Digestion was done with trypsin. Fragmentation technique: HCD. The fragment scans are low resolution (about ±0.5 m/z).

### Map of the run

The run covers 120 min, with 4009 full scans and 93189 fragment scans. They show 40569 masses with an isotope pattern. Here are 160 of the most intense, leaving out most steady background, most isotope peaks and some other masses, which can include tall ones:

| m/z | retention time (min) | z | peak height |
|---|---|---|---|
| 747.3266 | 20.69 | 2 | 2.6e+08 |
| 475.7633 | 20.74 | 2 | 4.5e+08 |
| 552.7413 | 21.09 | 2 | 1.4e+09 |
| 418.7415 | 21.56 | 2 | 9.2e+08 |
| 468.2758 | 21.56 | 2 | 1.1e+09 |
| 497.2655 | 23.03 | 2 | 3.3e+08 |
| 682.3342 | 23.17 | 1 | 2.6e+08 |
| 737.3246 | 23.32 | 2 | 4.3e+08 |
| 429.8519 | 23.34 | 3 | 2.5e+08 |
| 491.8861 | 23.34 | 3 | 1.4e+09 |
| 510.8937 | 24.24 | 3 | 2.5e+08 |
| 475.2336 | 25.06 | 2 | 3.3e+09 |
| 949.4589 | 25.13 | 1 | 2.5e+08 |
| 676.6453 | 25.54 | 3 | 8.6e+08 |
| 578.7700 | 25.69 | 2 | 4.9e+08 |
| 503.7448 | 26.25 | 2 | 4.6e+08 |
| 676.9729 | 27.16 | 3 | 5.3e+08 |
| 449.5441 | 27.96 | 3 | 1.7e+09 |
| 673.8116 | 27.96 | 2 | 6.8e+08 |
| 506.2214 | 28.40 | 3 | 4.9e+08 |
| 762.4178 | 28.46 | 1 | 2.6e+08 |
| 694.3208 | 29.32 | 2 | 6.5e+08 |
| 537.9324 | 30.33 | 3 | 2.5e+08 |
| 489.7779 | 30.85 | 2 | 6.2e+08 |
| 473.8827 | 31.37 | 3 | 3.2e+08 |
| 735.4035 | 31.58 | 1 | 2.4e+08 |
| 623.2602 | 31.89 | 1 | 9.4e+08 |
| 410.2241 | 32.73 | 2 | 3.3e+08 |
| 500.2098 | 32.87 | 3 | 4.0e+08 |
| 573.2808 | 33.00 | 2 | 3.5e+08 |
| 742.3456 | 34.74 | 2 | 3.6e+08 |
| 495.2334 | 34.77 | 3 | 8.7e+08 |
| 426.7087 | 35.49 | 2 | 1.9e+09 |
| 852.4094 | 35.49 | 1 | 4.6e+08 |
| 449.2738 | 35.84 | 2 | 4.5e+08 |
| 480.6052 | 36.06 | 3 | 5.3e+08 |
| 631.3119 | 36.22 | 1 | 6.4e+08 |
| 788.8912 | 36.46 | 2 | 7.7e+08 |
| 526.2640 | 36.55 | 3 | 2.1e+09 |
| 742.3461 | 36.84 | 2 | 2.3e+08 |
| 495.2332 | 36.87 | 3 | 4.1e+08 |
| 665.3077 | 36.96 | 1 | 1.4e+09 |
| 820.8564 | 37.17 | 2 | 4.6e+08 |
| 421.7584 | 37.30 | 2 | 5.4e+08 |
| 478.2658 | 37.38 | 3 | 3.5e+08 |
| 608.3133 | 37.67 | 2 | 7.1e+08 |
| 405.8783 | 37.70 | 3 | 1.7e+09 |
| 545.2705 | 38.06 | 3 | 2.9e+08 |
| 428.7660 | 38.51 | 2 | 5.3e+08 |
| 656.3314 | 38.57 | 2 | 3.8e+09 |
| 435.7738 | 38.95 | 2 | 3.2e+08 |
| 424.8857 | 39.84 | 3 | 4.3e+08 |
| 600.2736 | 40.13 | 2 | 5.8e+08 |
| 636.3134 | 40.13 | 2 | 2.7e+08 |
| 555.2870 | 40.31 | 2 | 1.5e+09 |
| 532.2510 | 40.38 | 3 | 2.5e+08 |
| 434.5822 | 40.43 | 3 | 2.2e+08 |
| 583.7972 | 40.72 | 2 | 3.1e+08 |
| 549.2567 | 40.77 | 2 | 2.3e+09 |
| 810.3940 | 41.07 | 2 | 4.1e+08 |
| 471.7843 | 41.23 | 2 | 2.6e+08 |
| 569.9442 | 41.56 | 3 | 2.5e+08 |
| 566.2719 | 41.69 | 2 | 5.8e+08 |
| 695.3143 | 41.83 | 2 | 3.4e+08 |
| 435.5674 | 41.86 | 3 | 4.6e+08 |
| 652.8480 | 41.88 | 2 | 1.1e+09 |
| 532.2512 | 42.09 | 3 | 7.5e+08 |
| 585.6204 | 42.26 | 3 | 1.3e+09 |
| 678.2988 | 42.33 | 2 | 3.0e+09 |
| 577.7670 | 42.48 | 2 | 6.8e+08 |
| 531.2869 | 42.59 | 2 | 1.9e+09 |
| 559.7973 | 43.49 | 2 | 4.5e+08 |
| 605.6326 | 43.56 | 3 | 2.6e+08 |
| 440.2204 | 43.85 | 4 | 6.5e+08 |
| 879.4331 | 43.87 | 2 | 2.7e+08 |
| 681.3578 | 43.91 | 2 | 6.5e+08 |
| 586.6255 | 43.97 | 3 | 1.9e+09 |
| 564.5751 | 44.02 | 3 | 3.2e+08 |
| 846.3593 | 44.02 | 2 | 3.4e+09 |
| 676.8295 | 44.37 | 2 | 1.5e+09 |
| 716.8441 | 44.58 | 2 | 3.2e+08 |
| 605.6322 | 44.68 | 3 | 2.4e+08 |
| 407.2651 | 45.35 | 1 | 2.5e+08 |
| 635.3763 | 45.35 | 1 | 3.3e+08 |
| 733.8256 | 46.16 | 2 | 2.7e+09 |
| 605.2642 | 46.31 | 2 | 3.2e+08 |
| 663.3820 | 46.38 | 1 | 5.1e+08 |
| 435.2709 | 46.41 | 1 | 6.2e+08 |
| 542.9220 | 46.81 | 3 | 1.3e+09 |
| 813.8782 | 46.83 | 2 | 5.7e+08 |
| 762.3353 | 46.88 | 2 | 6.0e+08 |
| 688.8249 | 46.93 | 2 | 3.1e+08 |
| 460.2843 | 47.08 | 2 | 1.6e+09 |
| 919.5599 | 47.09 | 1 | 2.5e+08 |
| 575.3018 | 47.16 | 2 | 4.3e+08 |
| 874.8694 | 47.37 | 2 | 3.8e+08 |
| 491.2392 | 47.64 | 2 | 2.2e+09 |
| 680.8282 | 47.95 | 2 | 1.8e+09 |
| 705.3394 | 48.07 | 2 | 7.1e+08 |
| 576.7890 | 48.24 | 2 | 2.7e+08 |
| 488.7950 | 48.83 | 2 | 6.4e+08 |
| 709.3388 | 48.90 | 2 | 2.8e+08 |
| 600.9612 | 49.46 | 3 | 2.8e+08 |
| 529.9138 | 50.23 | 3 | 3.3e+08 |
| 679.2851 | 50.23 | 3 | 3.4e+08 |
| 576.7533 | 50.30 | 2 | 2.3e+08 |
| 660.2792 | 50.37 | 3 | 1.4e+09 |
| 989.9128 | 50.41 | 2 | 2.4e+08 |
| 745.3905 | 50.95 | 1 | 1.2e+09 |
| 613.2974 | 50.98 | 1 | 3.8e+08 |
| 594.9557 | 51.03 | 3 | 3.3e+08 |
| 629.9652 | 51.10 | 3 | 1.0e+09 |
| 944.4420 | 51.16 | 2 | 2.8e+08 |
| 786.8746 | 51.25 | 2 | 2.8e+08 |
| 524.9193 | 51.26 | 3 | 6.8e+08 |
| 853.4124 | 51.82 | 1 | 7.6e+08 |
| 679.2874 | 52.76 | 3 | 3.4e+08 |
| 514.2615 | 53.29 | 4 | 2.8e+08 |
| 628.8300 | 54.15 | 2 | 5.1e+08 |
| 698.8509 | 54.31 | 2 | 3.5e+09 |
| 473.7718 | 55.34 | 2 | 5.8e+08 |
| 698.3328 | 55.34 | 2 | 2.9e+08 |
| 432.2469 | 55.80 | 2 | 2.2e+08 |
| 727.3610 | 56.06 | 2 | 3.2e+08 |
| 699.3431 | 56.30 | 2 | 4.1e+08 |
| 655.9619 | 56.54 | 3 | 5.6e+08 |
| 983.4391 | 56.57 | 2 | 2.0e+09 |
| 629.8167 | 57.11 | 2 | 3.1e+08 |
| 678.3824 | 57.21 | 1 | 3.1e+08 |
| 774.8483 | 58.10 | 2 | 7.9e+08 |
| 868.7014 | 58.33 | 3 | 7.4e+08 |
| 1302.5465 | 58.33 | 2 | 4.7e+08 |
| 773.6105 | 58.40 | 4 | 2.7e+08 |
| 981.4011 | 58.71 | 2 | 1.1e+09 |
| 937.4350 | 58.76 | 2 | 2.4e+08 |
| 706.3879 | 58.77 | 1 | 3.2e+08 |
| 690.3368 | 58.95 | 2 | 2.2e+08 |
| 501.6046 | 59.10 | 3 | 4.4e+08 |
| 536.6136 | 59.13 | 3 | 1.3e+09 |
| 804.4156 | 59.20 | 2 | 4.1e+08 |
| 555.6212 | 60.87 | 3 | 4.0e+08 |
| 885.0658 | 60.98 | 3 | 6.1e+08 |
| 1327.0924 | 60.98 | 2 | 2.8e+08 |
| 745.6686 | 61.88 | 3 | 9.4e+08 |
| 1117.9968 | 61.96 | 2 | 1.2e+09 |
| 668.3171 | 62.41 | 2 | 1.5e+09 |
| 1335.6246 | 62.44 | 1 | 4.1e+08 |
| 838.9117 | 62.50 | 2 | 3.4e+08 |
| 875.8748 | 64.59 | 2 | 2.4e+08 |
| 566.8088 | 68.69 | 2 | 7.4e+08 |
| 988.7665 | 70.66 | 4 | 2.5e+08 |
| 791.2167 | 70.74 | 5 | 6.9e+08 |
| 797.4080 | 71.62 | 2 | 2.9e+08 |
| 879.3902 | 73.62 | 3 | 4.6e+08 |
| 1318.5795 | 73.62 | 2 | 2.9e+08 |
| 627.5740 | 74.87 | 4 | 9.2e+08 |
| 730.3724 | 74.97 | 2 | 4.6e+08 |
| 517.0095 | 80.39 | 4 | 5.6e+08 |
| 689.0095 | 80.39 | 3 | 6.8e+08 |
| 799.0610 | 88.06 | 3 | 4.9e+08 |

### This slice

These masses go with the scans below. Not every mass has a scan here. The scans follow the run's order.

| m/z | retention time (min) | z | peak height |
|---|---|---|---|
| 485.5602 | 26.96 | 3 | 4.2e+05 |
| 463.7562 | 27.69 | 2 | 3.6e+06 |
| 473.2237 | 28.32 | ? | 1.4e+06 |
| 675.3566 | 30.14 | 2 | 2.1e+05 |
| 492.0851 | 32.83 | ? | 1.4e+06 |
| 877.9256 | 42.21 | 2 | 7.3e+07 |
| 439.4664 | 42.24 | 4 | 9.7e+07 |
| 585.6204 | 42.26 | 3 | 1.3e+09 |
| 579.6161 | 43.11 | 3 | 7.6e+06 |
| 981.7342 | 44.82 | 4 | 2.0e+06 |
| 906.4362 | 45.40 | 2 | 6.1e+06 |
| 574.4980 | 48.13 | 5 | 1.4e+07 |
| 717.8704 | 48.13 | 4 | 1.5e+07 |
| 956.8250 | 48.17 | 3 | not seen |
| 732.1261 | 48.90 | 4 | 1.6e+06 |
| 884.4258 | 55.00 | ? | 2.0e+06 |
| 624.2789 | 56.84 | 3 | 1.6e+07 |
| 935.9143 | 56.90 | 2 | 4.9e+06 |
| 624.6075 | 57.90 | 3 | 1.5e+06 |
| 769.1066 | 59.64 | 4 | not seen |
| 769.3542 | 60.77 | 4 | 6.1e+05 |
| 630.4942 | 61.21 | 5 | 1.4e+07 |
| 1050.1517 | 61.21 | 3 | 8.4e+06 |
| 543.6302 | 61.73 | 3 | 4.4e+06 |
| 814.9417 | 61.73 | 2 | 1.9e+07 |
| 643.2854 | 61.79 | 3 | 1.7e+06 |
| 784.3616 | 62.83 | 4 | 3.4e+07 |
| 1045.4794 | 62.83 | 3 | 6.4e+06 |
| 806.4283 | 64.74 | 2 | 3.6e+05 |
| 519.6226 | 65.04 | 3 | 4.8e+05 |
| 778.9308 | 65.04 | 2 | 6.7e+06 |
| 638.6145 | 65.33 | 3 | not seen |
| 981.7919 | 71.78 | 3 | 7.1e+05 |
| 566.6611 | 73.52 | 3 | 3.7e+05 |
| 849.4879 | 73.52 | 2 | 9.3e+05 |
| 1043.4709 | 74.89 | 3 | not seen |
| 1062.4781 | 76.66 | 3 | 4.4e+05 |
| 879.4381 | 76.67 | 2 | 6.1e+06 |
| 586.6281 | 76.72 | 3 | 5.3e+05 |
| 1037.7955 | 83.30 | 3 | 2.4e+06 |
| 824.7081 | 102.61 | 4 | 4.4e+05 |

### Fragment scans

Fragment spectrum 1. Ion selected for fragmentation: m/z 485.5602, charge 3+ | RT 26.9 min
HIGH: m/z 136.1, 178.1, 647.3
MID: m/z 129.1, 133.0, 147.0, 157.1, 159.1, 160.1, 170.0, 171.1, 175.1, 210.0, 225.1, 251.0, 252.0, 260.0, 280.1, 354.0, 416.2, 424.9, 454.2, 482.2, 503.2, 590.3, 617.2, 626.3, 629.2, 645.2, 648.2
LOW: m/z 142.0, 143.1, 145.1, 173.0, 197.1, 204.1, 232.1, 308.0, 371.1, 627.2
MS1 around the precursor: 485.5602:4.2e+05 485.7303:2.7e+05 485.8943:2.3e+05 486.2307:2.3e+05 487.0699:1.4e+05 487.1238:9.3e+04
Interpreted peaks: {"136.1": "imm. Y", "145.1": "y2++", "157.1": "y1-H2O+", "175.1": "y1+", "178.1": "b3++", "197.1": "a2+", "225.1": "b2+", "354.0": "b3+", "416.2": "y4+", "482.2": "b4+", "503.2": "y5+", "590.3": "y6+", "645.2": "b5+", "647.3": "y7+", "648.2": "y7+ isotope"}
Best candidate: SHEQYYGSSGALR (99%)

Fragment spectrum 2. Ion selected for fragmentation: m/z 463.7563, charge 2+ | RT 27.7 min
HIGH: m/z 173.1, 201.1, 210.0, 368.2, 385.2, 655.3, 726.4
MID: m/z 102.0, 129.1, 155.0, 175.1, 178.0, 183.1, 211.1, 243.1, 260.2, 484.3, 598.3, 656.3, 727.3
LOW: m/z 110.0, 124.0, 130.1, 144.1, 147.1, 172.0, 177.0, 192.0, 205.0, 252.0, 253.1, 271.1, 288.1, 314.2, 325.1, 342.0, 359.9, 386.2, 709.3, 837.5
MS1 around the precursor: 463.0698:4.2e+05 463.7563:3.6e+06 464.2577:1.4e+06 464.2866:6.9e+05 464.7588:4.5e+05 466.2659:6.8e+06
Interpreted peaks: {"173.1": "a2+", "175.1": "y1+", "183.1": "b2-H2O+", "201.1": "b2+", "243.1": "y4++", "271.1": "y2-NH3+", "288.1": "y2+", "368.2": "y3-NH3+", "385.2": "y3+", "386.2": "y3+ isotope", "484.3": "y4+", "598.3": "y5+", "655.3": "y6+", "656.3": "y6+ isotope", "726.4": "y7+", "727.3": "y7+ isotope", "837.5": "y8-H2O+"}
Best candidate: AEAGNVPLR (99%)

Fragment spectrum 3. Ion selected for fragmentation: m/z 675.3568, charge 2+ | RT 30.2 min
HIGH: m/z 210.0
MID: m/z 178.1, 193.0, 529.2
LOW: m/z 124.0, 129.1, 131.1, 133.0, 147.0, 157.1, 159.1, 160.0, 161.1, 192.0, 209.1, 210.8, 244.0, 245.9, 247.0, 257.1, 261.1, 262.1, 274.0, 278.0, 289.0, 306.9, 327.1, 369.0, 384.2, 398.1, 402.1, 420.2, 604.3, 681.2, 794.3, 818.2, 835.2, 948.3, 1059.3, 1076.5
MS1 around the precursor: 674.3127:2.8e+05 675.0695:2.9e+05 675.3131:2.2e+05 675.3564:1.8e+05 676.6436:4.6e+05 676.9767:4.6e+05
Interpreted peaks: {"129.1": "y1-H2O+", "147.0": "y1+", "244.0": "y2+", "245.9": "a3+", "274.0": "b3+", "398.1": "y8++", "794.3": "b9+", "1076.5": "y11+"}
Best candidate: TDGAPLAAPNPTPK (50%); alternatively other (50%)

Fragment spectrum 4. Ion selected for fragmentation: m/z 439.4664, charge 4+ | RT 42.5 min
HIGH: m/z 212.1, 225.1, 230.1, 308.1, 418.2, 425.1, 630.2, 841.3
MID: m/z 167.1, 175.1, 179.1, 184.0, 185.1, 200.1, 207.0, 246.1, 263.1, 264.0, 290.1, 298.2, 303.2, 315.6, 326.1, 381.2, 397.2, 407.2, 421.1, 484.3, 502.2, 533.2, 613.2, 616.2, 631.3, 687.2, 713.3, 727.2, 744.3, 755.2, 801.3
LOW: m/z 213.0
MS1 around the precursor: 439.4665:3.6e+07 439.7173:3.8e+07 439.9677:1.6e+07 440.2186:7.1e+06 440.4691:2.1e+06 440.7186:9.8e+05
Interpreted peaks: {"207.0": "b2-H2O+", "225.1": "b2+", "298.2": "a3+", "303.2": "y2+", "308.1": "b3-H2O+", "315.6": "y5++", "326.1": "b3+", "397.2": "a4+", "418.2": "y3+", "421.1": "y7++", "425.1": "b4+", "533.2": "y4+", "630.2": "y5+", "631.3": "y5+ isotope", "687.2": "b6+", "727.2": "y6-NH3+ or b13++", "744.3": "y6+", "801.3": "b7+", "841.3": "y7+"}
Best candidate: HSTVFDNLPNPDDRK (99%)

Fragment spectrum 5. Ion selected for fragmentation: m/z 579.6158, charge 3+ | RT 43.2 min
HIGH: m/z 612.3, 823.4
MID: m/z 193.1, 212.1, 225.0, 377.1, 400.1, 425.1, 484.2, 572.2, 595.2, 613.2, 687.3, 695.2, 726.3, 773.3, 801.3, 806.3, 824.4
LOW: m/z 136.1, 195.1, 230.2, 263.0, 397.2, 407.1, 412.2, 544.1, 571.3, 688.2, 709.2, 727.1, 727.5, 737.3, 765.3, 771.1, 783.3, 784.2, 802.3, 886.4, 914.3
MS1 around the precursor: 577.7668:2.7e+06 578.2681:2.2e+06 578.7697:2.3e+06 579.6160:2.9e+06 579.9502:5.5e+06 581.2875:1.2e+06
Relative to scan 4, this peptide measures about 18.01 Da lighter. The peaks in common include scan 4's b2+, b4+, b6+ and b7+. Moved by the same mass, divided by the ion's charge: scan 4's y3+ to 400.1, y5+ to 612.3, y6+ to 726.3, y7+ to 823.4, y7++ to 412.2.
Interpreted peaks: {"225.0": "b2+", "397.2": "a4+", "400.1": "y3+", "407.1": "b4-H2O+", "412.2": "y7++", "425.1": "b4+", "572.2": "b5+", "595.2": "y5-NH3+", "612.3": "y5+", "613.2": "y5+ isotope", "687.3": "b6+", "688.2": "b6+ isotope", "726.3": "y6+", "773.3": "a7+", "783.3": "b7-H2O+", "801.3": "b7+", "802.3": "b7+ isotope", "806.3": "y7-NH3+", "823.4": "y7+", "824.4": "y7+ isotope", "914.3": "b8+"}
Best candidate: HSTVFDNLPNPDD[Dehydrated]RK (75%); alternatively HSTVFDNLPNPD[Dehydrated]DRK (10%); alternatively other (15%)
The site of the modification is ambiguous.

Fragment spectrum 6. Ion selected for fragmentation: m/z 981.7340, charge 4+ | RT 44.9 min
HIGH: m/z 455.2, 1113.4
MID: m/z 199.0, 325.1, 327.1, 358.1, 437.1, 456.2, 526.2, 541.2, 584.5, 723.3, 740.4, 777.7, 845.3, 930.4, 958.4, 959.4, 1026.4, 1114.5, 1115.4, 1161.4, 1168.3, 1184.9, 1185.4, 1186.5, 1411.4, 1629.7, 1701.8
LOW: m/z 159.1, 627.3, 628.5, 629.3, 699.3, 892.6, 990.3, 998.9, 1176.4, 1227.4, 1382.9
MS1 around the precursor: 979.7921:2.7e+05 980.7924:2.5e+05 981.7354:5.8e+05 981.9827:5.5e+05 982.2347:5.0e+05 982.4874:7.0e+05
Interpreted peaks: {"358.1": "y3+", "437.1": "y4-H2O+", "455.2": "y4+", "456.2": "y4+ isotope", "526.2": "y5+", "627.3": "y6+", "629.3": "b6+", "699.3": "b7-NH3+", "723.3": "y7-NH3+", "740.4": "y7+", "777.7": "y16++", "845.3": "b8+", "930.4": "a9+", "958.4": "b9+", "959.4": "b9+ isotope", "990.3": "y20-H2O++", "1026.4": "y10+", "1113.4": "y11+", "1185.4": "b23++", "1629.7": "b16+"}
Best candidate: KPSSQTSELPSETSGIAKPEEGQPTGSVSGNDITAPPNK as its M+1 isotope (85%); alternatively other (15%)

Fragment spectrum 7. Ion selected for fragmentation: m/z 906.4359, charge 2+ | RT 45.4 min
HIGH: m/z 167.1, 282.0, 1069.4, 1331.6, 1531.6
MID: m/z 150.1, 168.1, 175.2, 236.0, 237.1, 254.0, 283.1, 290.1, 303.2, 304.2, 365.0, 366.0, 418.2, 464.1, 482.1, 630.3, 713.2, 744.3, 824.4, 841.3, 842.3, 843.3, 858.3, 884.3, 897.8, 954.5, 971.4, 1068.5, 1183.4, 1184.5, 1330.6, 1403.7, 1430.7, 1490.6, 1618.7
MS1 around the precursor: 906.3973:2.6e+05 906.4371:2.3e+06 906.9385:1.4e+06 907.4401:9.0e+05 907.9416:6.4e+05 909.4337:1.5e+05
Interpreted peaks: {"167.1": "a1+", "254.0": "a2+", "282.0": "b2+", "303.2": "y2+", "365.0": "b3-H2O+", "418.2": "y3+", "464.1": "b4-H2O+", "482.1": "b4+", "630.3": "y5+", "744.3": "y6+ or b6+", "824.4": "y7-NH3+", "841.3": "y7+ or b7-NH3+", "858.3": "b7+", "954.5": "y8+", "971.4": "b8+", "1068.5": "y9+ or b9+", "1183.4": "y10+", "1330.6": "y11+"}
Best candidate: [Carbamidomethyl]-HSTVFDNLPNPDDRK (50%); alternatively H[Carbamidomethyl]STVFDNLPNPDDRK (20%); alternatively other (30%)
The site of the modification is ambiguous.

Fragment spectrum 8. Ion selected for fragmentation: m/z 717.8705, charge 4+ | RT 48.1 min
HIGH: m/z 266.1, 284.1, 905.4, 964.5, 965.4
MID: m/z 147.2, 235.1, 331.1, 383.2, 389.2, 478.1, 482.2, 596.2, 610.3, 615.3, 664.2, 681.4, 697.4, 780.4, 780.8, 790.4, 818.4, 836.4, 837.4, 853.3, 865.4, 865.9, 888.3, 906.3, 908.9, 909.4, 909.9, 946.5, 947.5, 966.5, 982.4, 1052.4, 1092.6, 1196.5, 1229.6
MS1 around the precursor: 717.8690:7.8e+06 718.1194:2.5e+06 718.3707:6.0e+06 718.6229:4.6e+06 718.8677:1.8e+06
Interpreted peaks: {"147.2": "y1+", "266.1": "y2-H2O+", "284.1": "y2+", "383.2": "y3+", "389.2": "b3+", "482.2": "y4+", "610.3": "y5+", "615.3": "y11++", "697.4": "y6+", "780.4": "y14++", "790.4": "b7+", "865.4": "y16++", "888.3": "b8-NH3+", "905.4": "b8+", "906.3": "b8+ isotope", "908.9": "y17++", "946.5": "y9-H2O+", "964.5": "y9+", "965.4": "y9+ isotope", "982.4": "y18++", "1052.4": "b9+", "1092.6": "y10+", "1196.5": "b11+", "1229.6": "y11+"}
Best candidate: KIFTNDADFSGITNDHKPAVSQVVHK (99%)

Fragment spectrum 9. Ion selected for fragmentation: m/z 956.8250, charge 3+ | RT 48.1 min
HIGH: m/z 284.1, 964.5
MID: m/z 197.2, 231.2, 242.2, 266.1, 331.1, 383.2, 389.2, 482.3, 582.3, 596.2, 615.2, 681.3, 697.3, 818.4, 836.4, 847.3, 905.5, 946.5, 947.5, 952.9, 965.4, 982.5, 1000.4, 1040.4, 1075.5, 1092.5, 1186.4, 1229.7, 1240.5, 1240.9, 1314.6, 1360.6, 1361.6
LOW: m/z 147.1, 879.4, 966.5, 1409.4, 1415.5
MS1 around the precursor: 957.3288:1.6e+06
The same neutral mass as scan 8, in a different charge state and at about the same time. Recurring here: that scan's y1+, y2+, y3+, y4+, y9+, y10+, y11+ and y18++.
Interpreted peaks: {"147.1": "y1+", "242.2": "b2+", "266.1": "y2-H2O+", "284.1": "y2+", "383.2": "y3+", "389.2": "b3+", "482.3": "y4+", "905.5": "b8+", "946.5": "y9-H2O+", "947.5": "y9-NH3+", "952.9": "b17++", "964.5": "y9+", "965.4": "y9+ isotope", "982.5": "y18++", "1040.4": "y19++", "1075.5": "y20++", "1092.5": "y10+", "1229.7": "y11+", "1240.5": "y23++", "1314.6": "y24++"}
Best candidate: KIFTNDADFSGITNDHKPAVSQVVHK (99%)

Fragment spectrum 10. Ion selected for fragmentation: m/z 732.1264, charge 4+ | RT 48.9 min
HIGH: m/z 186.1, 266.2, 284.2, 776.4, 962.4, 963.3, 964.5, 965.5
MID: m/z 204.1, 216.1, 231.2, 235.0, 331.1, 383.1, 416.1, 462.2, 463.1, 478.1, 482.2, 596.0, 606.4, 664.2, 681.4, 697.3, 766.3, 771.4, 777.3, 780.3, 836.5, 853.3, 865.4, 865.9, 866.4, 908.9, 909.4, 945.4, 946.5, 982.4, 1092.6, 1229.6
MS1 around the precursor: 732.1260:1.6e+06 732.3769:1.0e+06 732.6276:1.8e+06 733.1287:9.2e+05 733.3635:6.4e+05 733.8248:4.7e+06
Against scan 9, the neutral mass is about 57.02 Da heavier. Recurring here: that scan's y2+, y3+, y9+, y10+, y11+ and y18++. Shifted by that mass: scan 9's b8+ to 962.4.
Interpreted peaks: {"186.1": "b1+", "266.2": "y2-H2O+", "284.2": "y2+", "331.1": "b5++", "383.1": "y3+", "482.2": "y4+ or b8++", "697.3": "y6+", "771.4": "y14-H2O++", "776.4": "b6+", "777.3": "b6+ isotope", "780.3": "y14++", "865.9": "y16++", "909.4": "y17++", "945.4": "b8-NH3+", "946.5": "y9-H2O+", "962.4": "b8+", "963.3": "b8+ isotope", "964.5": "y9+", "965.5": "y9+ isotope", "982.4": "y18++", "1092.6": "y10+", "1229.6": "y11+"}
Best candidate: [Carbamidomethyl]-KIFTNDADFSGITNDHKPAVSQVVHK (60%); alternatively K[Carbamidomethyl]IFTNDADFSGITNDHKPAVSQVVHK (10%); alternatively other (30%)
The site of the modification is ambiguous.

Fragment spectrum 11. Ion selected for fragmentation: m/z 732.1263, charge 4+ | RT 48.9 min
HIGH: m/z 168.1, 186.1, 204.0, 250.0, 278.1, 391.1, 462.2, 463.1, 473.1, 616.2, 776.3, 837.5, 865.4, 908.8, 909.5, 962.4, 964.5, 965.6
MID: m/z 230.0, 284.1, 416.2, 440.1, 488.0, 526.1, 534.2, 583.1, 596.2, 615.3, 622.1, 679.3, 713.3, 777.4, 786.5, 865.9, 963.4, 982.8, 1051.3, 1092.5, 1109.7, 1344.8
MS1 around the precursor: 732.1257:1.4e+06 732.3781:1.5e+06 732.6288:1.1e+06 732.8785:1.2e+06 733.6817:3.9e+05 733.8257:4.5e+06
Interpreted peaks: {"284.1": "y2+", "615.3": "y11++", "679.3": "y6-H2O+", "776.3": "b6+", "777.4": "b6+ isotope", "837.5": "y15++", "865.4": "y16++", "962.4": "b8+", "963.4": "b8+ isotope", "964.5": "y9+", "965.6": "y9+ isotope", "982.8": "y18++", "1092.5": "y10+", "1109.7": "b9+", "1344.8": "y12+"}
Best candidate: K[Carbamidomethyl]IFTNDADFSGITNDHKPAVSQVVHK (25%); alternatively [Carbamidomethyl]-KIFTNDADFSGITNDHKPAVSQVVHK (10%); alternatively other (65%)
The site of the modification is ambiguous.

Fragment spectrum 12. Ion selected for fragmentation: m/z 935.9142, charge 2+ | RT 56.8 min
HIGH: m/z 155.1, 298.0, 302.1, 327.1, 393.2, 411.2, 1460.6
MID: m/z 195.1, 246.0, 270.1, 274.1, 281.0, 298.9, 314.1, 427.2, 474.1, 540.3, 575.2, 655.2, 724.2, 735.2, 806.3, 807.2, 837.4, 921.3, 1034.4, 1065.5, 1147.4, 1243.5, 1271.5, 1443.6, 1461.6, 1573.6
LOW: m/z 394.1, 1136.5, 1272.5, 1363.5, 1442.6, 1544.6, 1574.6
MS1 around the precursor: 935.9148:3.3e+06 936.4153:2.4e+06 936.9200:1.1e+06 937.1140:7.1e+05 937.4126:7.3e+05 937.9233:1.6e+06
Interpreted peaks: {"270.1": "a2+", "281.0": "b2-NH3+", "298.0": "b2+", "327.1": "y3+", "393.2": "b3-H2O+", "411.2": "b3+", "474.1": "y4+", "575.2": "y5+", "724.2": "b6+", "735.2": "y6+", "806.3": "y7+", "807.2": "y7+ isotope", "837.4": "b7+", "921.3": "y8+", "1034.4": "y9+", "1065.5": "b9+", "1136.5": "b10+", "1147.4": "y10+", "1363.5": "y12+", "1442.6": "y13-H2O+", "1443.6": "y13-NH3+", "1460.6": "y13+", "1461.6": "y13+ isotope", "1544.6": "b13+", "1573.6": "y14+", "1574.6": "y14+ isotope"}
Best candidate: HC[Carbamidomethyl]LPSELLDAC[Carbamidomethyl]TFHGN (99%)

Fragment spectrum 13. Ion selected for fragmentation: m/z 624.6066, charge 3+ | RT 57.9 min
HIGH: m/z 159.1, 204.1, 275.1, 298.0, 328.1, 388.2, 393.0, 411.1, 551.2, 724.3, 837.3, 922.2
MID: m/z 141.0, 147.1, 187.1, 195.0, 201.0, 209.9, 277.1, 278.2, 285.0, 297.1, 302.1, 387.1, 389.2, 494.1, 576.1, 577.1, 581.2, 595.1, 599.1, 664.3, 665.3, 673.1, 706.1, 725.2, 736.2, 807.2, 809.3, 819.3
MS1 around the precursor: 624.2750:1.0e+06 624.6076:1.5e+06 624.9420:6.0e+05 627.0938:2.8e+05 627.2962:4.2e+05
Relative to scan 12, the neutral mass is about 0.98 Da heavier. Shared peaks include scan 12's b2+, b3+, b6+ and b7+.
Interpreted peaks: {"298.0": "b2+", "328.1": "y3+", "411.1": "b3+", "576.1": "y5+", "595.1": "b5+", "724.3": "b6+", "725.2": "b6+ isotope", "736.2": "y6+", "807.2": "y7+", "809.3": "a7+", "819.3": "b7-H2O+", "837.3": "b7+", "922.2": "y8+"}
Best candidate: HC[Carbamidomethyl]LPSELLDAC[Carbamidomethyl]TFHGN[Deamidated] (98%)

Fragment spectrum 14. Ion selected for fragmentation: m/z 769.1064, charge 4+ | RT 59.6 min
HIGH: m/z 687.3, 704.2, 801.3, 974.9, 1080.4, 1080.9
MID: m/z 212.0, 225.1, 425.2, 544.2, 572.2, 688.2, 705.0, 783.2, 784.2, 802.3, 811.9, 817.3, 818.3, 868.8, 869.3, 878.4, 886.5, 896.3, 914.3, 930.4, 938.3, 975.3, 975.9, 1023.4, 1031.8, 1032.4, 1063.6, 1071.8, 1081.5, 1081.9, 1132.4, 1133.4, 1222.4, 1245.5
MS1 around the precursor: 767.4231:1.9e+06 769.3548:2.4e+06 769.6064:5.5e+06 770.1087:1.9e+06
Compared with scan 4, this peptide measures about 1318.56 Da heavier. The peaks in common include scan 4's b2+, b4+, b6+ and b7+. Moved by the same mass, divided by the ion's charge: that scan's y5++ to 974.9 (y16++ here), y7++ to 1080.4 (y18++ here).
Interpreted peaks: {"225.1": "b2+", "425.2": "b4+", "544.2": "y5+", "572.2": "b5+", "687.3": "b6+", "688.2": "b6+ isotope", "704.2": "y6+", "705.0": "y6+ isotope", "783.2": "b7-H2O+", "801.3": "b7+", "802.3": "b7+ isotope", "811.9": "y13++", "817.3": "y7+", "868.8": "y14++ or b15++", "896.3": "b8-H2O+", "914.3": "b8+", "930.4": "y8+", "974.9": "y16++", "1023.4": "y17-NH3++ or y17-H2O++", "1031.8": "y17++", "1063.6": "b18-H2O++", "1080.4": "y18++"}
Best candidate: HSTVFDNLPNPDDRKDYELLC[Carbamidomethyl]GD[Dehydrated]NTR (70%); alternatively HSTVFDNLPNPDDRKDYELLC[Carbamidomethyl]GDNT[Dehydrated]R (15%); alternatively other (15%)
The site of the modification is ambiguous.

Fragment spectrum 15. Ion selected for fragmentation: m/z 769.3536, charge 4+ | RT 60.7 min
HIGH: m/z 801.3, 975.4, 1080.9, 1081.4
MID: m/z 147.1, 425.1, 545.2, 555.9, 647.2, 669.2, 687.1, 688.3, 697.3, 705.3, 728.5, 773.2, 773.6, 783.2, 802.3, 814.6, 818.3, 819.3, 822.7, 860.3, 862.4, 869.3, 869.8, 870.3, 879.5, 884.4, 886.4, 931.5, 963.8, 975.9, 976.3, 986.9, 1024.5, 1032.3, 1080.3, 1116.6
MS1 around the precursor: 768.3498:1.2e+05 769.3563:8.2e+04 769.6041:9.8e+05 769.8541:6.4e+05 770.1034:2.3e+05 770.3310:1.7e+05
Interpreted peaks: {"425.1": "b4+", "545.2": "y5+", "669.2": "b6-H2O+ or b12++", "687.1": "y6-H2O+ or b6+", "783.2": "b7-H2O+", "801.3": "b7+", "802.3": "b7+ isotope", "818.3": "y7+", "869.8": "y14++", "931.5": "y8+", "975.4": "y16++", "1032.3": "y17++", "1081.4": "y18++"}
Best candidate: HSTVFDNLPNPDDRKDYELLC[Carbamidomethyl]GDN[Ammonia-loss]TR (35%); alternatively other (65%)

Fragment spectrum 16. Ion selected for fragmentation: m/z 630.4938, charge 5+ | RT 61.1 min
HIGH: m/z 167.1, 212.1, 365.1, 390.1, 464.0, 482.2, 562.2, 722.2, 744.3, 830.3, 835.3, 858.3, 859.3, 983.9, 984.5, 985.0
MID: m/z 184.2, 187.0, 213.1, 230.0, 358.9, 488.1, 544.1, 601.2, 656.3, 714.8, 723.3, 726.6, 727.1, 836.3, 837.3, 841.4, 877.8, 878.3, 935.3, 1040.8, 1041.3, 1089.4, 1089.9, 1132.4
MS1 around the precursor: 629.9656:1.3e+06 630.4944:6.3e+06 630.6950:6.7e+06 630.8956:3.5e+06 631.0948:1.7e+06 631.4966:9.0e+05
Interpreted peaks: {"167.1": "a1+", "365.1": "b3-H2O+", "390.1": "y3+", "482.2": "b4+", "488.1": "y4-NH3+", "562.2": "y5+", "601.2": "a5+", "656.3": "y16+++", "722.2": "y6+", "723.3": "y6+ isotope", "744.3": "b6+", "830.3": "a7+", "835.3": "y7+", "836.3": "y7+ isotope", "858.3": "b7+", "859.3": "b7+ isotope", "877.8": "y14++", "935.3": "y15++", "983.9": "y16++", "1041.3": "y17++", "1089.9": "y18++"}
Best candidate: [Carbamidomethyl]-HSTVFDNLPNPDDRKDYELLC[Carbamidomethyl]GDNTR (65%); alternatively H[Carbamidomethyl]STVFDNLPNPDDRKDYELLC[Carbamidomethyl]GDNTR (5%); alternatively other (30%)
The site of the modification is ambiguous.

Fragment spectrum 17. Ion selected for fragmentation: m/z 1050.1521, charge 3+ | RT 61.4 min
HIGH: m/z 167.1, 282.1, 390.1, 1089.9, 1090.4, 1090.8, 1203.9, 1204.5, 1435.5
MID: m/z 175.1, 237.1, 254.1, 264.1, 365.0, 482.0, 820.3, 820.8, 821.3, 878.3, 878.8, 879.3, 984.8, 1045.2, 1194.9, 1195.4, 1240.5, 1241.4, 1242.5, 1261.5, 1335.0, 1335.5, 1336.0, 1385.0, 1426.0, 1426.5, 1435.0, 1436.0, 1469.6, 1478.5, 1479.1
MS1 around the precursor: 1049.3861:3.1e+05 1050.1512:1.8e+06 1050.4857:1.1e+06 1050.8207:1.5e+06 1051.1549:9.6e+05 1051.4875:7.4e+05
Interpreted peaks: {"167.1": "a1+", "175.1": "y1+", "254.1": "a2+", "264.1": "b2-H2O+", "282.1": "b2+", "365.0": "b3-H2O+", "390.1": "y3+", "482.0": "b4+", "820.8": "y13++", "878.3": "y14++", "1089.9": "y18++", "1240.5": "y10+", "1241.4": "y10+ isotope", "1261.5": "b11-H2O+", "1479.1": "b25-H2O++ or b25-NH3++"}
Best candidate: [Carbamidomethyl]-HSTVFDNLPNPDDRKDYELLC[Carbamidomethyl]GDNTR (20%); alternatively H[Carbamidomethyl]STVFDNLPNPDDRKDYELLC[Carbamidomethyl]GDNTR (20%); alternatively other (60%)
The site of the modification is ambiguous.

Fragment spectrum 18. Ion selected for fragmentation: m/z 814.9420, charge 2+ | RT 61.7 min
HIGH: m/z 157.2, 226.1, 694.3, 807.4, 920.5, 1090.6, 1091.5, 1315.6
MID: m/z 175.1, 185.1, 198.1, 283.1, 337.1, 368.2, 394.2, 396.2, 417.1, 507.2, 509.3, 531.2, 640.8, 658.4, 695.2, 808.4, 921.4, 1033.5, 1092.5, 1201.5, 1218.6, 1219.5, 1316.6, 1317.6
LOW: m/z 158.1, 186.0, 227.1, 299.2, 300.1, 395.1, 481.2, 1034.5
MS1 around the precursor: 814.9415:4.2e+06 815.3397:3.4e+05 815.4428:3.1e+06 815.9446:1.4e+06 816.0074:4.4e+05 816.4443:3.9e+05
Interpreted peaks: {"157.2": "a2+", "175.1": "y1+", "185.1": "b2+", "394.2": "b4-NH3+", "395.1": "b4-NH3+ isotope", "417.1": "y4+", "531.2": "y5+", "658.4": "y12++", "694.3": "y6+", "695.2": "y6+ isotope", "807.4": "y7+", "808.4": "y7+ isotope", "920.5": "y8+", "921.4": "y8+ isotope", "1033.5": "y9+", "1034.5": "y9+ isotope", "1090.6": "y10+", "1091.5": "y10+ isotope", "1201.5": "y11-NH3+", "1218.6": "y11+", "1219.5": "y11+ isotope", "1315.6": "y12+", "1316.6": "y12+ isotope"}
Best candidate: ALEPQGLLLYNGNAR (99%)

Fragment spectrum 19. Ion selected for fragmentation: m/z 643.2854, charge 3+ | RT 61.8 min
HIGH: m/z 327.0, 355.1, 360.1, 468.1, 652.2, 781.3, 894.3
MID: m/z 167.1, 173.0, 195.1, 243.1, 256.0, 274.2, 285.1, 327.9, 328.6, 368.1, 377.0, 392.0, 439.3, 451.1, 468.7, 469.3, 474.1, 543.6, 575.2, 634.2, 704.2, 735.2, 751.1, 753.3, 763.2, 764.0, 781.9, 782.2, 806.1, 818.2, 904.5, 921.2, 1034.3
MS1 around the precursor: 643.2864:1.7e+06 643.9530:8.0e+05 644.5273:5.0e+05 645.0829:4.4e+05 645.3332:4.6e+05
Relative to scan 12, the neutral mass is about 57.02 Da heavier. Shared peaks include that scan's y4+, y5+, y6+, y7+, y8+ and y9+. Moved by the same mass: that scan's b2+ to 355.1, b3+ to 468.1, b6+ to 781.3, b7+ to 894.3.
Interpreted peaks: {"167.1": "a1+", "173.0": "y2-NH3+", "195.1": "b1+", "327.0": "y3+ or a2+", "355.1": "b2+", "368.1": "y6++", "468.1": "b3+", "474.1": "y4+", "575.2": "y5+", "634.2": "b5-H2O+", "652.2": "b5+", "735.2": "y6+", "763.2": "b6-H2O+", "764.0": "b6-H2O+ isotope", "781.3": "b6+", "806.1": "y7+", "894.3": "b7+", "921.2": "y8+", "1034.3": "y9+"}
Best candidate: [Carbamidomethyl]-HC[Carbamidomethyl]LPSELLDAC[Carbamidomethyl]TFHGN (75%); alternatively H[Carbamidomethyl]C[Carbamidomethyl]LPSELLDAC[Carbamidomethyl]TFHGN (15%)
The site of the modification is ambiguous.

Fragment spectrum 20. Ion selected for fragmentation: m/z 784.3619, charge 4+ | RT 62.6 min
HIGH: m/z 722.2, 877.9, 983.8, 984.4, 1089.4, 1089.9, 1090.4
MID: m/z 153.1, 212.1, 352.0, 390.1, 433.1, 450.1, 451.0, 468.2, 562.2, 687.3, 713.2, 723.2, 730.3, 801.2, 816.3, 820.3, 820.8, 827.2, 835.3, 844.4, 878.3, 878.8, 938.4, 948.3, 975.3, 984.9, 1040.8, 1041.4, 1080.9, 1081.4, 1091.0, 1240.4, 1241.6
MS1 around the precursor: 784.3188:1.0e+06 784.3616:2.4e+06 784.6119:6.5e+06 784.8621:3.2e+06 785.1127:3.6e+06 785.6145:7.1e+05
Interpreted peaks: {"153.1": "a1+", "390.1": "y3+", "450.1": "b4-H2O+", "468.2": "b4+", "562.2": "y5+", "722.2": "y6+", "723.2": "y6+ isotope", "730.3": "b6+", "816.3": "a7+", "820.8": "y13++", "827.2": "b7-NH3+", "835.3": "y7+", "844.4": "b7+", "877.9": "y14++", "948.3": "y8+ or b16++", "983.8": "y16++", "1040.8": "y17++", "1080.9": "y18-NH3++ or y18-H2O++", "1089.4": "y18++", "1240.4": "y10+", "1241.6": "y10+ isotope"}
Best candidate: [Carbamyl]-HSTVFDNLPNPDDRKDYELLC[Carbamidomethyl]GDNTR (85%); alternatively other (15%)

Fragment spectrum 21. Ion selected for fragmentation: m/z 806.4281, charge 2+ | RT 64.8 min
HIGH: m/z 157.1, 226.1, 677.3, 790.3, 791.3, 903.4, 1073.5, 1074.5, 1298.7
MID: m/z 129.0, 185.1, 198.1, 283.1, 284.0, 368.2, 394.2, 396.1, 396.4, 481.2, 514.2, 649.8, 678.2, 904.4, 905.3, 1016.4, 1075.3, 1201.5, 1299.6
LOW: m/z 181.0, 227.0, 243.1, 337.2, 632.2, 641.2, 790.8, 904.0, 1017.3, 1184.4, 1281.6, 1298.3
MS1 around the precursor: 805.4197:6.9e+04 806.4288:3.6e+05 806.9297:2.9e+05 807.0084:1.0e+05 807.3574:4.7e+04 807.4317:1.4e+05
Interpreted peaks: {"157.1": "a2+", "185.1": "b2+", "396.1": "y7++", "514.2": "y5+", "649.8": "y12++", "677.3": "y6+", "678.2": "y6+ isotope", "790.3": "y7+", "903.4": "y8+", "1016.4": "y9+", "1017.3": "y9+ isotope", "1073.5": "y10+", "1074.5": "y10+ isotope", "1201.5": "y11+", "1281.6": "y12-NH3+", "1298.7": "y12+", "1299.6": "y12+ isotope"}
Best candidate: ALEPQGLLLYN[Ammonia-loss]GNAR (35%); alternatively ALEPQGLLLYNGN[Ammonia-loss]AR (35%); alternatively other (30%)
The site of the modification is ambiguous.

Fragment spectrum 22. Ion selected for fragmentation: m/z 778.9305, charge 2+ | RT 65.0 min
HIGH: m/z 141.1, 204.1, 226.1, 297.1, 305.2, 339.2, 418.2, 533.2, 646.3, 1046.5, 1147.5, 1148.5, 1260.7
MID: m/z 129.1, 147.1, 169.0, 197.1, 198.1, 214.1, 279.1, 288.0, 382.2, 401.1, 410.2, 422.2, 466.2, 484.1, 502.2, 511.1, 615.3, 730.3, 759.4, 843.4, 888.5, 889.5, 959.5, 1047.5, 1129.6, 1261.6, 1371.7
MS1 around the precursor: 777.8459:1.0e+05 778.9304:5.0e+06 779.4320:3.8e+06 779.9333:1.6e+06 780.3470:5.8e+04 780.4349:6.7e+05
Interpreted peaks: {"129.1": "y1-H2O+", "141.1": "a2+", "147.1": "y1+", "169.0": "b2+", "204.1": "y2+", "279.1": "b3-H2O+", "288.0": "y3-NH3+", "297.1": "b3+", "305.2": "y3+", "382.2": "a4+", "401.1": "y4-NH3+", "410.2": "b4+", "418.2": "y4+", "511.1": "b5+", "533.2": "y5+", "646.3": "y6+", "759.4": "y7+", "888.5": "y8+", "889.5": "y8+ isotope", "959.5": "y9+", "1046.5": "y10+", "1047.5": "y10+ isotope", "1129.6": "y11-H2O+", "1147.5": "y11+", "1148.5": "y11+ isotope", "1260.7": "y12+", "1261.6": "y12+ isotope", "1371.7": "y13-NH3+"}
Best candidate: APQLTSAELIDLTGK (99%)

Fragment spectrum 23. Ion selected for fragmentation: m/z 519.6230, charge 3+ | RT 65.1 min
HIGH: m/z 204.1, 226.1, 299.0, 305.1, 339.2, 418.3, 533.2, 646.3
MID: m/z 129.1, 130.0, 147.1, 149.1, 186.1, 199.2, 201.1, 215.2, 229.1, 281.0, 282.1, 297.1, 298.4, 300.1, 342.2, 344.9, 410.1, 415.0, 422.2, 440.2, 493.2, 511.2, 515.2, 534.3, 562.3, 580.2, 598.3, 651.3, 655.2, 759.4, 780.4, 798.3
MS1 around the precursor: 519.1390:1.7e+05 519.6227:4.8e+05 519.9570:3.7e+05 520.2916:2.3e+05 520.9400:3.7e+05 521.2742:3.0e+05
Same neutral mass as scan 22, in a different charge state and at about the same time. Recurring here: scan 22's b5+, y1+, y2+, y3+, y4+, y5+, y6+ and y7+.
Interpreted peaks: {"129.1": "y1-H2O+", "147.1": "y1+", "186.1": "y2-H2O+", "204.1": "y2+", "297.1": "b3+", "305.1": "y3+", "410.1": "b4+", "418.3": "y4+", "493.2": "b5-H2O+", "511.2": "b5+", "533.2": "y5+", "534.3": "y5+ isotope", "580.2": "b6-H2O+", "598.3": "b6+", "646.3": "y6+", "651.3": "b7-H2O+", "759.4": "y7+", "780.4": "b8-H2O+", "798.3": "b8+"}
Best candidate: APQLTSAELIDLTGK (99%)

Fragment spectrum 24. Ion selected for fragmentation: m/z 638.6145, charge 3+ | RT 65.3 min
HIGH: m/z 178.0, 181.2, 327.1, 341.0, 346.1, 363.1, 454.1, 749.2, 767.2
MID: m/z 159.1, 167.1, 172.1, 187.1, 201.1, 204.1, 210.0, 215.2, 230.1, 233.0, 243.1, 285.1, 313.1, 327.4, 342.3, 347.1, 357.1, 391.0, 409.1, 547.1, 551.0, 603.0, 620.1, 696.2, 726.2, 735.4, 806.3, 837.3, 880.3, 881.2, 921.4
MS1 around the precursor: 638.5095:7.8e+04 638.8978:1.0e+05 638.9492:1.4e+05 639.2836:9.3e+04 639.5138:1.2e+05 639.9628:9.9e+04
Relative to scan 12, the neutral mass is about 43.01 Da heavier. Shared peaks include scan 12's y3+, y6+, y7+ and y8+. Shifted by that mass: scan 12's b2+ to 341.0, b3+ to 454.1, b6+ to 767.2, b7+ to 880.3.
Interpreted peaks: {"172.1": "y2-H2O+", "181.2": "b1+", "313.1": "a2+", "327.1": "y3+", "341.0": "b2+", "454.1": "b3+", "551.0": "b4+", "620.1": "b5-H2O+", "735.4": "y6+", "749.2": "b6-H2O+", "767.2": "b6+", "806.3": "y7+", "880.3": "b7+", "921.4": "y8+"}
Best candidate: [Carbamyl]-HC[Carbamidomethyl]LPSELLDAC[Carbamidomethyl]TFHGN (90%)

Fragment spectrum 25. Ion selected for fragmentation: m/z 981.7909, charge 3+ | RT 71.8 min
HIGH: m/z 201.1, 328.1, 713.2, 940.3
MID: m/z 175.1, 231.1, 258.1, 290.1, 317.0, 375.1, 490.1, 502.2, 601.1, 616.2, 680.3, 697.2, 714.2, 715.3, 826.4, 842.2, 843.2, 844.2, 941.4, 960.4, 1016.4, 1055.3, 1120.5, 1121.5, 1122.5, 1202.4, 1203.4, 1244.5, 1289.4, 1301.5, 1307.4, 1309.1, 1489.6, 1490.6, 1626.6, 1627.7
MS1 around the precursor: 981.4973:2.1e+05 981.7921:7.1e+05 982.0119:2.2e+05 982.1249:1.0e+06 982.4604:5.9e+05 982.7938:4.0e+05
Interpreted peaks: {"175.1": "y1+", "290.1": "y2+", "328.1": "b3+", "502.2": "y4+", "601.1": "b6+", "616.2": "y5+", "713.2": "y6+", "714.2": "y6+ isotope", "826.4": "y7+", "940.3": "y8+", "1055.3": "y9+", "1202.4": "y10+", "1203.4": "y10+ isotope", "1244.5": "y23++", "1301.5": "y11+", "1309.1": "y24++", "1489.6": "y13+", "1490.6": "y13+ isotope", "1626.6": "y14+", "1627.7": "y14+ isotope"}
Best candidate: C[Pyro-carbamidomethyl]LAEGSGDVAFVKHSTVFDNLPNPDDR (70%); alternatively other (30%)

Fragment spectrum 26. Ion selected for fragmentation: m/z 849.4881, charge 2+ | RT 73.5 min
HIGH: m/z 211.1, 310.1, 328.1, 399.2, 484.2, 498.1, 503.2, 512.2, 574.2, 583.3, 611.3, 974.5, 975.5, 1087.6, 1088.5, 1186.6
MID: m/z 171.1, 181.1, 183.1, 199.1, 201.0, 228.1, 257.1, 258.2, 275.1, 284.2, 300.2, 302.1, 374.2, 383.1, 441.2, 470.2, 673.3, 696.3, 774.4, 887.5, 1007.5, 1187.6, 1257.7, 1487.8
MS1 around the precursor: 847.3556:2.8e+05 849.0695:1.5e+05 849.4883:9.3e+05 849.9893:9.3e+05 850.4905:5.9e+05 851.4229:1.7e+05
Interpreted peaks: {"183.1": "a2+", "211.1": "b2+", "257.1": "y2-H2O+", "258.2": "y2-NH3+", "275.1": "y2+", "284.2": "a3+", "374.2": "y3+", "441.2": "b4+", "484.2": "a5+", "503.2": "y4+", "512.2": "b5+", "574.2": "y5+", "583.3": "a6+", "611.3": "b6+", "673.3": "y6+", "696.3": "a7+", "774.4": "y7+", "887.5": "y8+", "974.5": "y9+", "975.5": "y9+ isotope", "1007.5": "b10-H2O+", "1087.6": "y10+", "1088.5": "y10+ isotope", "1186.6": "y11+", "1187.6": "y11+ isotope", "1257.7": "y12+", "1487.8": "y14+"}
Best candidate: LPTEAVLSLTVAEVQK (99%)

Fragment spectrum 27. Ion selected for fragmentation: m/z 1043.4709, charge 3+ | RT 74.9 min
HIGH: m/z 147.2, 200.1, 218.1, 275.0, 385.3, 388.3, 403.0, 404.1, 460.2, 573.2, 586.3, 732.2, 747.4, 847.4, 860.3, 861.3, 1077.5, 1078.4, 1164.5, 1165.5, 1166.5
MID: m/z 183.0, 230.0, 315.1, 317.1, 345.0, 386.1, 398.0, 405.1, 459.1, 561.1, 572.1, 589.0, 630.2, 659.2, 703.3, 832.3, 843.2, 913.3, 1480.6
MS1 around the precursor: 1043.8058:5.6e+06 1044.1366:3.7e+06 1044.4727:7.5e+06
Interpreted peaks: {"147.2": "y1+", "200.1": "y2-H2O+", "218.1": "y2+", "230.0": "y5++", "275.0": "b2+", "317.1": "y3+", "388.3": "y4+", "403.0": "b3+", "459.1": "y5+", "572.1": "y6+ or b4-NH3+", "589.0": "b4+", "659.2": "b5-NH3+", "732.2": "y7+", "747.4": "b6+", "832.3": "a7+", "843.2": "b7-NH3+", "847.4": "y8+", "860.3": "b7+", "1077.5": "y10+", "1164.5": "y11+"}
Best candidate: C[Carbamidomethyl]NQWSALSGGILTC[Carbamidomethyl]TGEESTEDC[Carbamidomethyl]IAAVAK (99%)

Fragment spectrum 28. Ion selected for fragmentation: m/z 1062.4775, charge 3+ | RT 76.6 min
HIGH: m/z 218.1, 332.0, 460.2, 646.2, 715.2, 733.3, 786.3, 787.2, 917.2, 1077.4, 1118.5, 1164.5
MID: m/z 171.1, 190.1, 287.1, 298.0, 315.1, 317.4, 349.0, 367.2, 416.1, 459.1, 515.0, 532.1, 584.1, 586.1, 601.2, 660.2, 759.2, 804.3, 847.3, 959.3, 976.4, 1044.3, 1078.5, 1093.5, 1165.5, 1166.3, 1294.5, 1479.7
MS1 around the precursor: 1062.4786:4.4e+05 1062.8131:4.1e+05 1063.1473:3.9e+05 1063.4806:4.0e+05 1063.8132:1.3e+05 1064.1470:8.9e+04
Against scan 27, the neutral mass is about 57.02 Da heavier. Shared peaks include that scan's y2+, y3+, y5+, y8+, y10+ and y11+. Shifted by that mass: scan 27's b2+ to 332.0, b3+ to 460.2, b4+ to 646.2, b6+ to 804.3, b7+ to 917.2.
Interpreted peaks: {"190.1": "a1+", "218.1": "y2+", "287.1": "y6++", "315.1": "b2-NH3+", "317.4": "y3+", "332.0": "b2+", "367.2": "b5++ or y7++", "459.1": "y5+", "460.2": "b3+", "646.2": "b4+", "715.2": "b5-H2O+", "733.3": "b5+", "786.3": "b6-H2O+", "787.2": "b6-H2O+ isotope", "804.3": "b6+", "847.3": "y8+", "917.2": "b7+", "959.3": "y9-NH3+", "976.4": "y9+", "1044.3": "b9-NH3+", "1077.4": "y10+", "1078.5": "y10+ isotope", "1118.5": "b10+", "1164.5": "y11+", "1165.5": "y11+ isotope", "1479.7": "y14+"}
Best candidate: [Carbamidomethyl]-C[Carbamidomethyl]NQWSALSGGILTC[Carbamidomethyl]TGEESTEDC[Carbamidomethyl]IAAVAK (75%); alternatively other (25%)

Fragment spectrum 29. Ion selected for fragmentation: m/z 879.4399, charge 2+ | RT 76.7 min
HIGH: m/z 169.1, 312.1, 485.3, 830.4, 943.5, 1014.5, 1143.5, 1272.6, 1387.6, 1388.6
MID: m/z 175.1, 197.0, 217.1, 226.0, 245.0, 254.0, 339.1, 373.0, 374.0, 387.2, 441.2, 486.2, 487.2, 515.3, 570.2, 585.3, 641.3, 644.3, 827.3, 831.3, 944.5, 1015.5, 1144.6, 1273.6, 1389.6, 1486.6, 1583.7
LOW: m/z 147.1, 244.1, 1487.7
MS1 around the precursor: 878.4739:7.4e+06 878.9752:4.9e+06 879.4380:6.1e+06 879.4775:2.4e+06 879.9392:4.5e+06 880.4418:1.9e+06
Interpreted peaks: {"147.1": "a2+", "175.1": "y1+ or b2+", "244.1": "a3+", "254.0": "b3-H2O+", "387.2": "y3+", "486.2": "b5+", "487.2": "b5+ isotope", "515.3": "y4+", "644.3": "y5+", "830.4": "y6+", "831.3": "y6+ isotope", "943.5": "y7+", "944.5": "y7+ isotope", "1014.5": "y8+", "1015.5": "y8+ isotope", "1143.5": "y9+", "1144.6": "y9+ isotope", "1272.6": "y10+", "1273.6": "y10+ isotope", "1387.6": "y11+", "1388.6": "y11+ isotope", "1486.6": "y12+", "1487.7": "y12+ isotope", "1583.7": "y13+ or b14+"}
Best candidate: SSPVDEEALWEQLVR (99%)

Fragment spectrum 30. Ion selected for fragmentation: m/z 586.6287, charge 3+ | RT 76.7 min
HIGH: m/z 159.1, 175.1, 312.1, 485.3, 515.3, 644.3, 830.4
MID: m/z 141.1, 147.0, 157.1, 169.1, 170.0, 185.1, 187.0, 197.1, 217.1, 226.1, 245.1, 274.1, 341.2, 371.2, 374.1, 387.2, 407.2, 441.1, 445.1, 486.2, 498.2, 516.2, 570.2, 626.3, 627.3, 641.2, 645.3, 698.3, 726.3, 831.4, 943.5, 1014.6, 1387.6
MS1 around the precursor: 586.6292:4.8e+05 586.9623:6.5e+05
The same neutral mass as scan 29, at another charge and at about the same time. Recurring here: scan 29's y3+, y4+, y5+, y6+, y7+, y8+ and y11+.
Interpreted peaks: {"147.0": "a2+", "157.1": "y1-H2O+ or b2-H2O+", "159.1": "imm. W", "175.1": "y1+", "274.1": "y2+", "371.2": "b4+", "387.2": "y3+", "498.2": "y4-NH3+", "515.3": "y4+", "516.2": "y4+ isotope", "626.3": "y5-H2O+", "644.3": "y5+", "645.3": "y5+ isotope", "726.3": "b7-H2O+", "830.4": "y6+", "831.4": "y6+ isotope", "943.5": "y7+", "1014.6": "y8+", "1387.6": "y11+"}
Best candidate: SSPVDEEALWEQLVR (99%)

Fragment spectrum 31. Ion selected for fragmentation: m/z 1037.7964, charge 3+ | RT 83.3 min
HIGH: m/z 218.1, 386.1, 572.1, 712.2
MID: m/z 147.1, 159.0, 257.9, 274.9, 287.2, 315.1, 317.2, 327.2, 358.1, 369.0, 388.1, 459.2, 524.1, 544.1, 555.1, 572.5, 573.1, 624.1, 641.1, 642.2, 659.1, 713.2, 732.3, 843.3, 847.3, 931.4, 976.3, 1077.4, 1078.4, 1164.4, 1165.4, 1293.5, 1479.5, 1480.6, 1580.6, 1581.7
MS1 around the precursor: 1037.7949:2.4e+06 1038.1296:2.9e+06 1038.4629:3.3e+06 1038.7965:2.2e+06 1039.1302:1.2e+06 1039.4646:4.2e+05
Interpreted peaks: {"147.1": "y1+", "159.0": "imm. W", "218.1": "y2+", "257.9": "b2-NH3+", "274.9": "b2+", "317.2": "y3+", "358.1": "a3+", "369.0": "b3-NH3+", "386.1": "b3+", "388.1": "y4+", "459.2": "y5+", "544.1": "a4+", "555.1": "b4-NH3+", "572.1": "b4+", "641.1": "b5-H2O+", "659.1": "b5+", "712.2": "b6-H2O+", "713.2": "b6-H2O+ isotope", "732.3": "y7+", "843.3": "b7+", "847.3": "y8+", "976.3": "y9+", "1077.4": "y10+", "1078.4": "y10+ isotope", "1164.4": "y11+", "1165.4": "y11+ isotope", "1293.5": "y12+", "1479.5": "y14+", "1480.6": "y14+ isotope", "1580.6": "y15+", "1581.7": "y15+ isotope"}
Best candidate: C[Carbamidomethyl]NQ[Ammonia-loss]WSALSGGILTC[Carbamidomethyl]TGEESTEDC[Carbamidomethyl]IAAVAK (40%); alternatively C[Carbamidomethyl]N[Ammonia-loss]QWSALSGGILTC[Carbamidomethyl]TGEESTEDC[Carbamidomethyl]IAAVAK (35%); alternatively other (25%)
The site of the modification is ambiguous.

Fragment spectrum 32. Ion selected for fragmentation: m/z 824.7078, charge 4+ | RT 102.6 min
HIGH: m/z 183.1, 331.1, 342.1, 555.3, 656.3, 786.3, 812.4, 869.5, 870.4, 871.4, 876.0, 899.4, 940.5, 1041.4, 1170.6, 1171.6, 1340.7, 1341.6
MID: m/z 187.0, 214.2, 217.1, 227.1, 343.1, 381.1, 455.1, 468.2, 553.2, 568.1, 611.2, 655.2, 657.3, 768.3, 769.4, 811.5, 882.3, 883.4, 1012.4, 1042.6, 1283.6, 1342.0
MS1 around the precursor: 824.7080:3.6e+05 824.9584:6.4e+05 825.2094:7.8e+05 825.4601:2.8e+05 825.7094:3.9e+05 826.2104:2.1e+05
Interpreted peaks: {"187.0": "y3++", "217.1": "b2+", "331.1": "b3+", "381.1": "y6++", "455.1": "y4-NH3+", "655.2": "b6-H2O+", "768.3": "b7-H2O+", "769.4": "b7-NH3+ or b14++", "786.3": "b7+", "869.5": "b16++", "882.3": "b8-NH3+", "899.4": "b8+", "1012.4": "b9+"}
Best candidate: SENVQDLLLLDVTPLSLGIETAGGVM[Carbamidomethyl]TVLIK (30%); alternatively other (70%)

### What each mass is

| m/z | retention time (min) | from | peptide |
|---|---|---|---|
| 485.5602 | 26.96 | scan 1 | SHEQYYGSSGALR |
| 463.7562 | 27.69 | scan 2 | AEAGNVPLR |
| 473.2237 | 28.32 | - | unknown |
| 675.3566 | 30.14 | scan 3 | TDGAPLAAPNPTPK (uncertain) |
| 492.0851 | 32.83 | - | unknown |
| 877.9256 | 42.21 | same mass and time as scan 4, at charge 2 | HSTVFDNLPNPDDRK |
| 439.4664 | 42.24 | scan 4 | HSTVFDNLPNPDDRK |
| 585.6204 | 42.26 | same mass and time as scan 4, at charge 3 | HSTVFDNLPNPDDRK |
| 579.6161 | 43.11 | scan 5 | HSTVFDNLPNPDD[Dehydrated]RK (site uncertain) |
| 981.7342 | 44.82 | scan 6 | KPSSQTSELPSETSGIAKPEEGQPTGSVSGNDITAPPNK as its M+1 isotope |
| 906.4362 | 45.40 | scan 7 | [Carbamidomethyl]-HSTVFDNLPNPDDRK (only a guess) |
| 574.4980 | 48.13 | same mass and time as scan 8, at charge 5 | KIFTNDADFSGITNDHKPAVSQVVHK |
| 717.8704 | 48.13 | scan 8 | KIFTNDADFSGITNDHKPAVSQVVHK |
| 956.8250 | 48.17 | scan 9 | KIFTNDADFSGITNDHKPAVSQVVHK |
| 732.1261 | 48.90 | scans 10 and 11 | [Carbamidomethyl]-KIFTNDADFSGITNDHKPAVSQVVHK (uncertain) |
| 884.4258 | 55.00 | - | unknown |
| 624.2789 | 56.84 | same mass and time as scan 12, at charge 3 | HC[Carbamidomethyl]LPSELLDAC[Carbamidomethyl]TFHGN |
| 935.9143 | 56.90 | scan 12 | HC[Carbamidomethyl]LPSELLDAC[Carbamidomethyl]TFHGN |
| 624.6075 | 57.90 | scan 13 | HC[Carbamidomethyl]LPSELLDAC[Carbamidomethyl]TFHGN[Deamidated] |
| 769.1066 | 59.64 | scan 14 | HSTVFDNLPNPDDRKDYELLC[Carbamidomethyl]GD[Dehydrated]NTR (site uncertain) |
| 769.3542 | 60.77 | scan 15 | HSTVFDNLPNPDDRKDYELLC[Carbamidomethyl]GDN[Ammonia-loss]TR (only a guess) |
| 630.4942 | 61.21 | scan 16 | [Carbamidomethyl]-HSTVFDNLPNPDDRKDYELLC[Carbamidomethyl]GDNTR (uncertain) |
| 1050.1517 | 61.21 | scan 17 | [Carbamidomethyl]-HSTVFDNLPNPDDRKDYELLC[Carbamidomethyl]GDNTR (only a guess) |
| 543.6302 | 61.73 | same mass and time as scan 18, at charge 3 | ALEPQGLLLYNGNAR |
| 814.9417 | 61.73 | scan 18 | ALEPQGLLLYNGNAR |
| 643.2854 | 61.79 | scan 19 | [Carbamidomethyl]-HC[Carbamidomethyl]LPSELLDAC[Carbamidomethyl]TFHGN (site uncertain) |
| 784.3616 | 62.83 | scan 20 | [Carbamyl]-HSTVFDNLPNPDDRKDYELLC[Carbamidomethyl]GDNTR |
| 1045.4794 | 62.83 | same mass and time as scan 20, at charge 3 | [Carbamyl]-HSTVFDNLPNPDDRKDYELLC[Carbamidomethyl]GDNTR |
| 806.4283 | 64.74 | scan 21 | ALEPQGLLLYN[Ammonia-loss]GNAR (only a guess) |
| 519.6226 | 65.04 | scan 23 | APQLTSAELIDLTGK |
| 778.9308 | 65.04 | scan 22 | APQLTSAELIDLTGK |
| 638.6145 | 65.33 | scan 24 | [Carbamyl]-HC[Carbamidomethyl]LPSELLDAC[Carbamidomethyl]TFHGN |
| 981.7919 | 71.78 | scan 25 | C[Pyro-carbamidomethyl]LAEGSGDVAFVKHSTVFDNLPNPDDR (uncertain) |
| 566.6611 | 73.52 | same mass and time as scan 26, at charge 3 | LPTEAVLSLTVAEVQK |
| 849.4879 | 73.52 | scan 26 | LPTEAVLSLTVAEVQK |
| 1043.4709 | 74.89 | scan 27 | C[Carbamidomethyl]NQWSALSGGILTC[Carbamidomethyl]TGEESTEDC[Carbamidomethyl]IAAVAK |
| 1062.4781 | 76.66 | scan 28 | [Carbamidomethyl]-C[Carbamidomethyl]NQWSALSGGILTC[Carbamidomethyl]TGEESTEDC[Carbamidomethyl]IAAVAK (uncertain) |
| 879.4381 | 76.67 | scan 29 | SSPVDEEALWEQLVR |
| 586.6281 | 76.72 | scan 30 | SSPVDEEALWEQLVR |
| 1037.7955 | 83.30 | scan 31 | C[Carbamidomethyl]NQ[Ammonia-loss]WSALSGGILTC[Carbamidomethyl]TGEESTEDC[Carbamidomethyl]IAAVAK (only a guess) |
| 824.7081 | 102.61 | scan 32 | SENVQDLLLLDVTPLSLGIETAGGVM[Carbamidomethyl]TVLIK (only a guess) |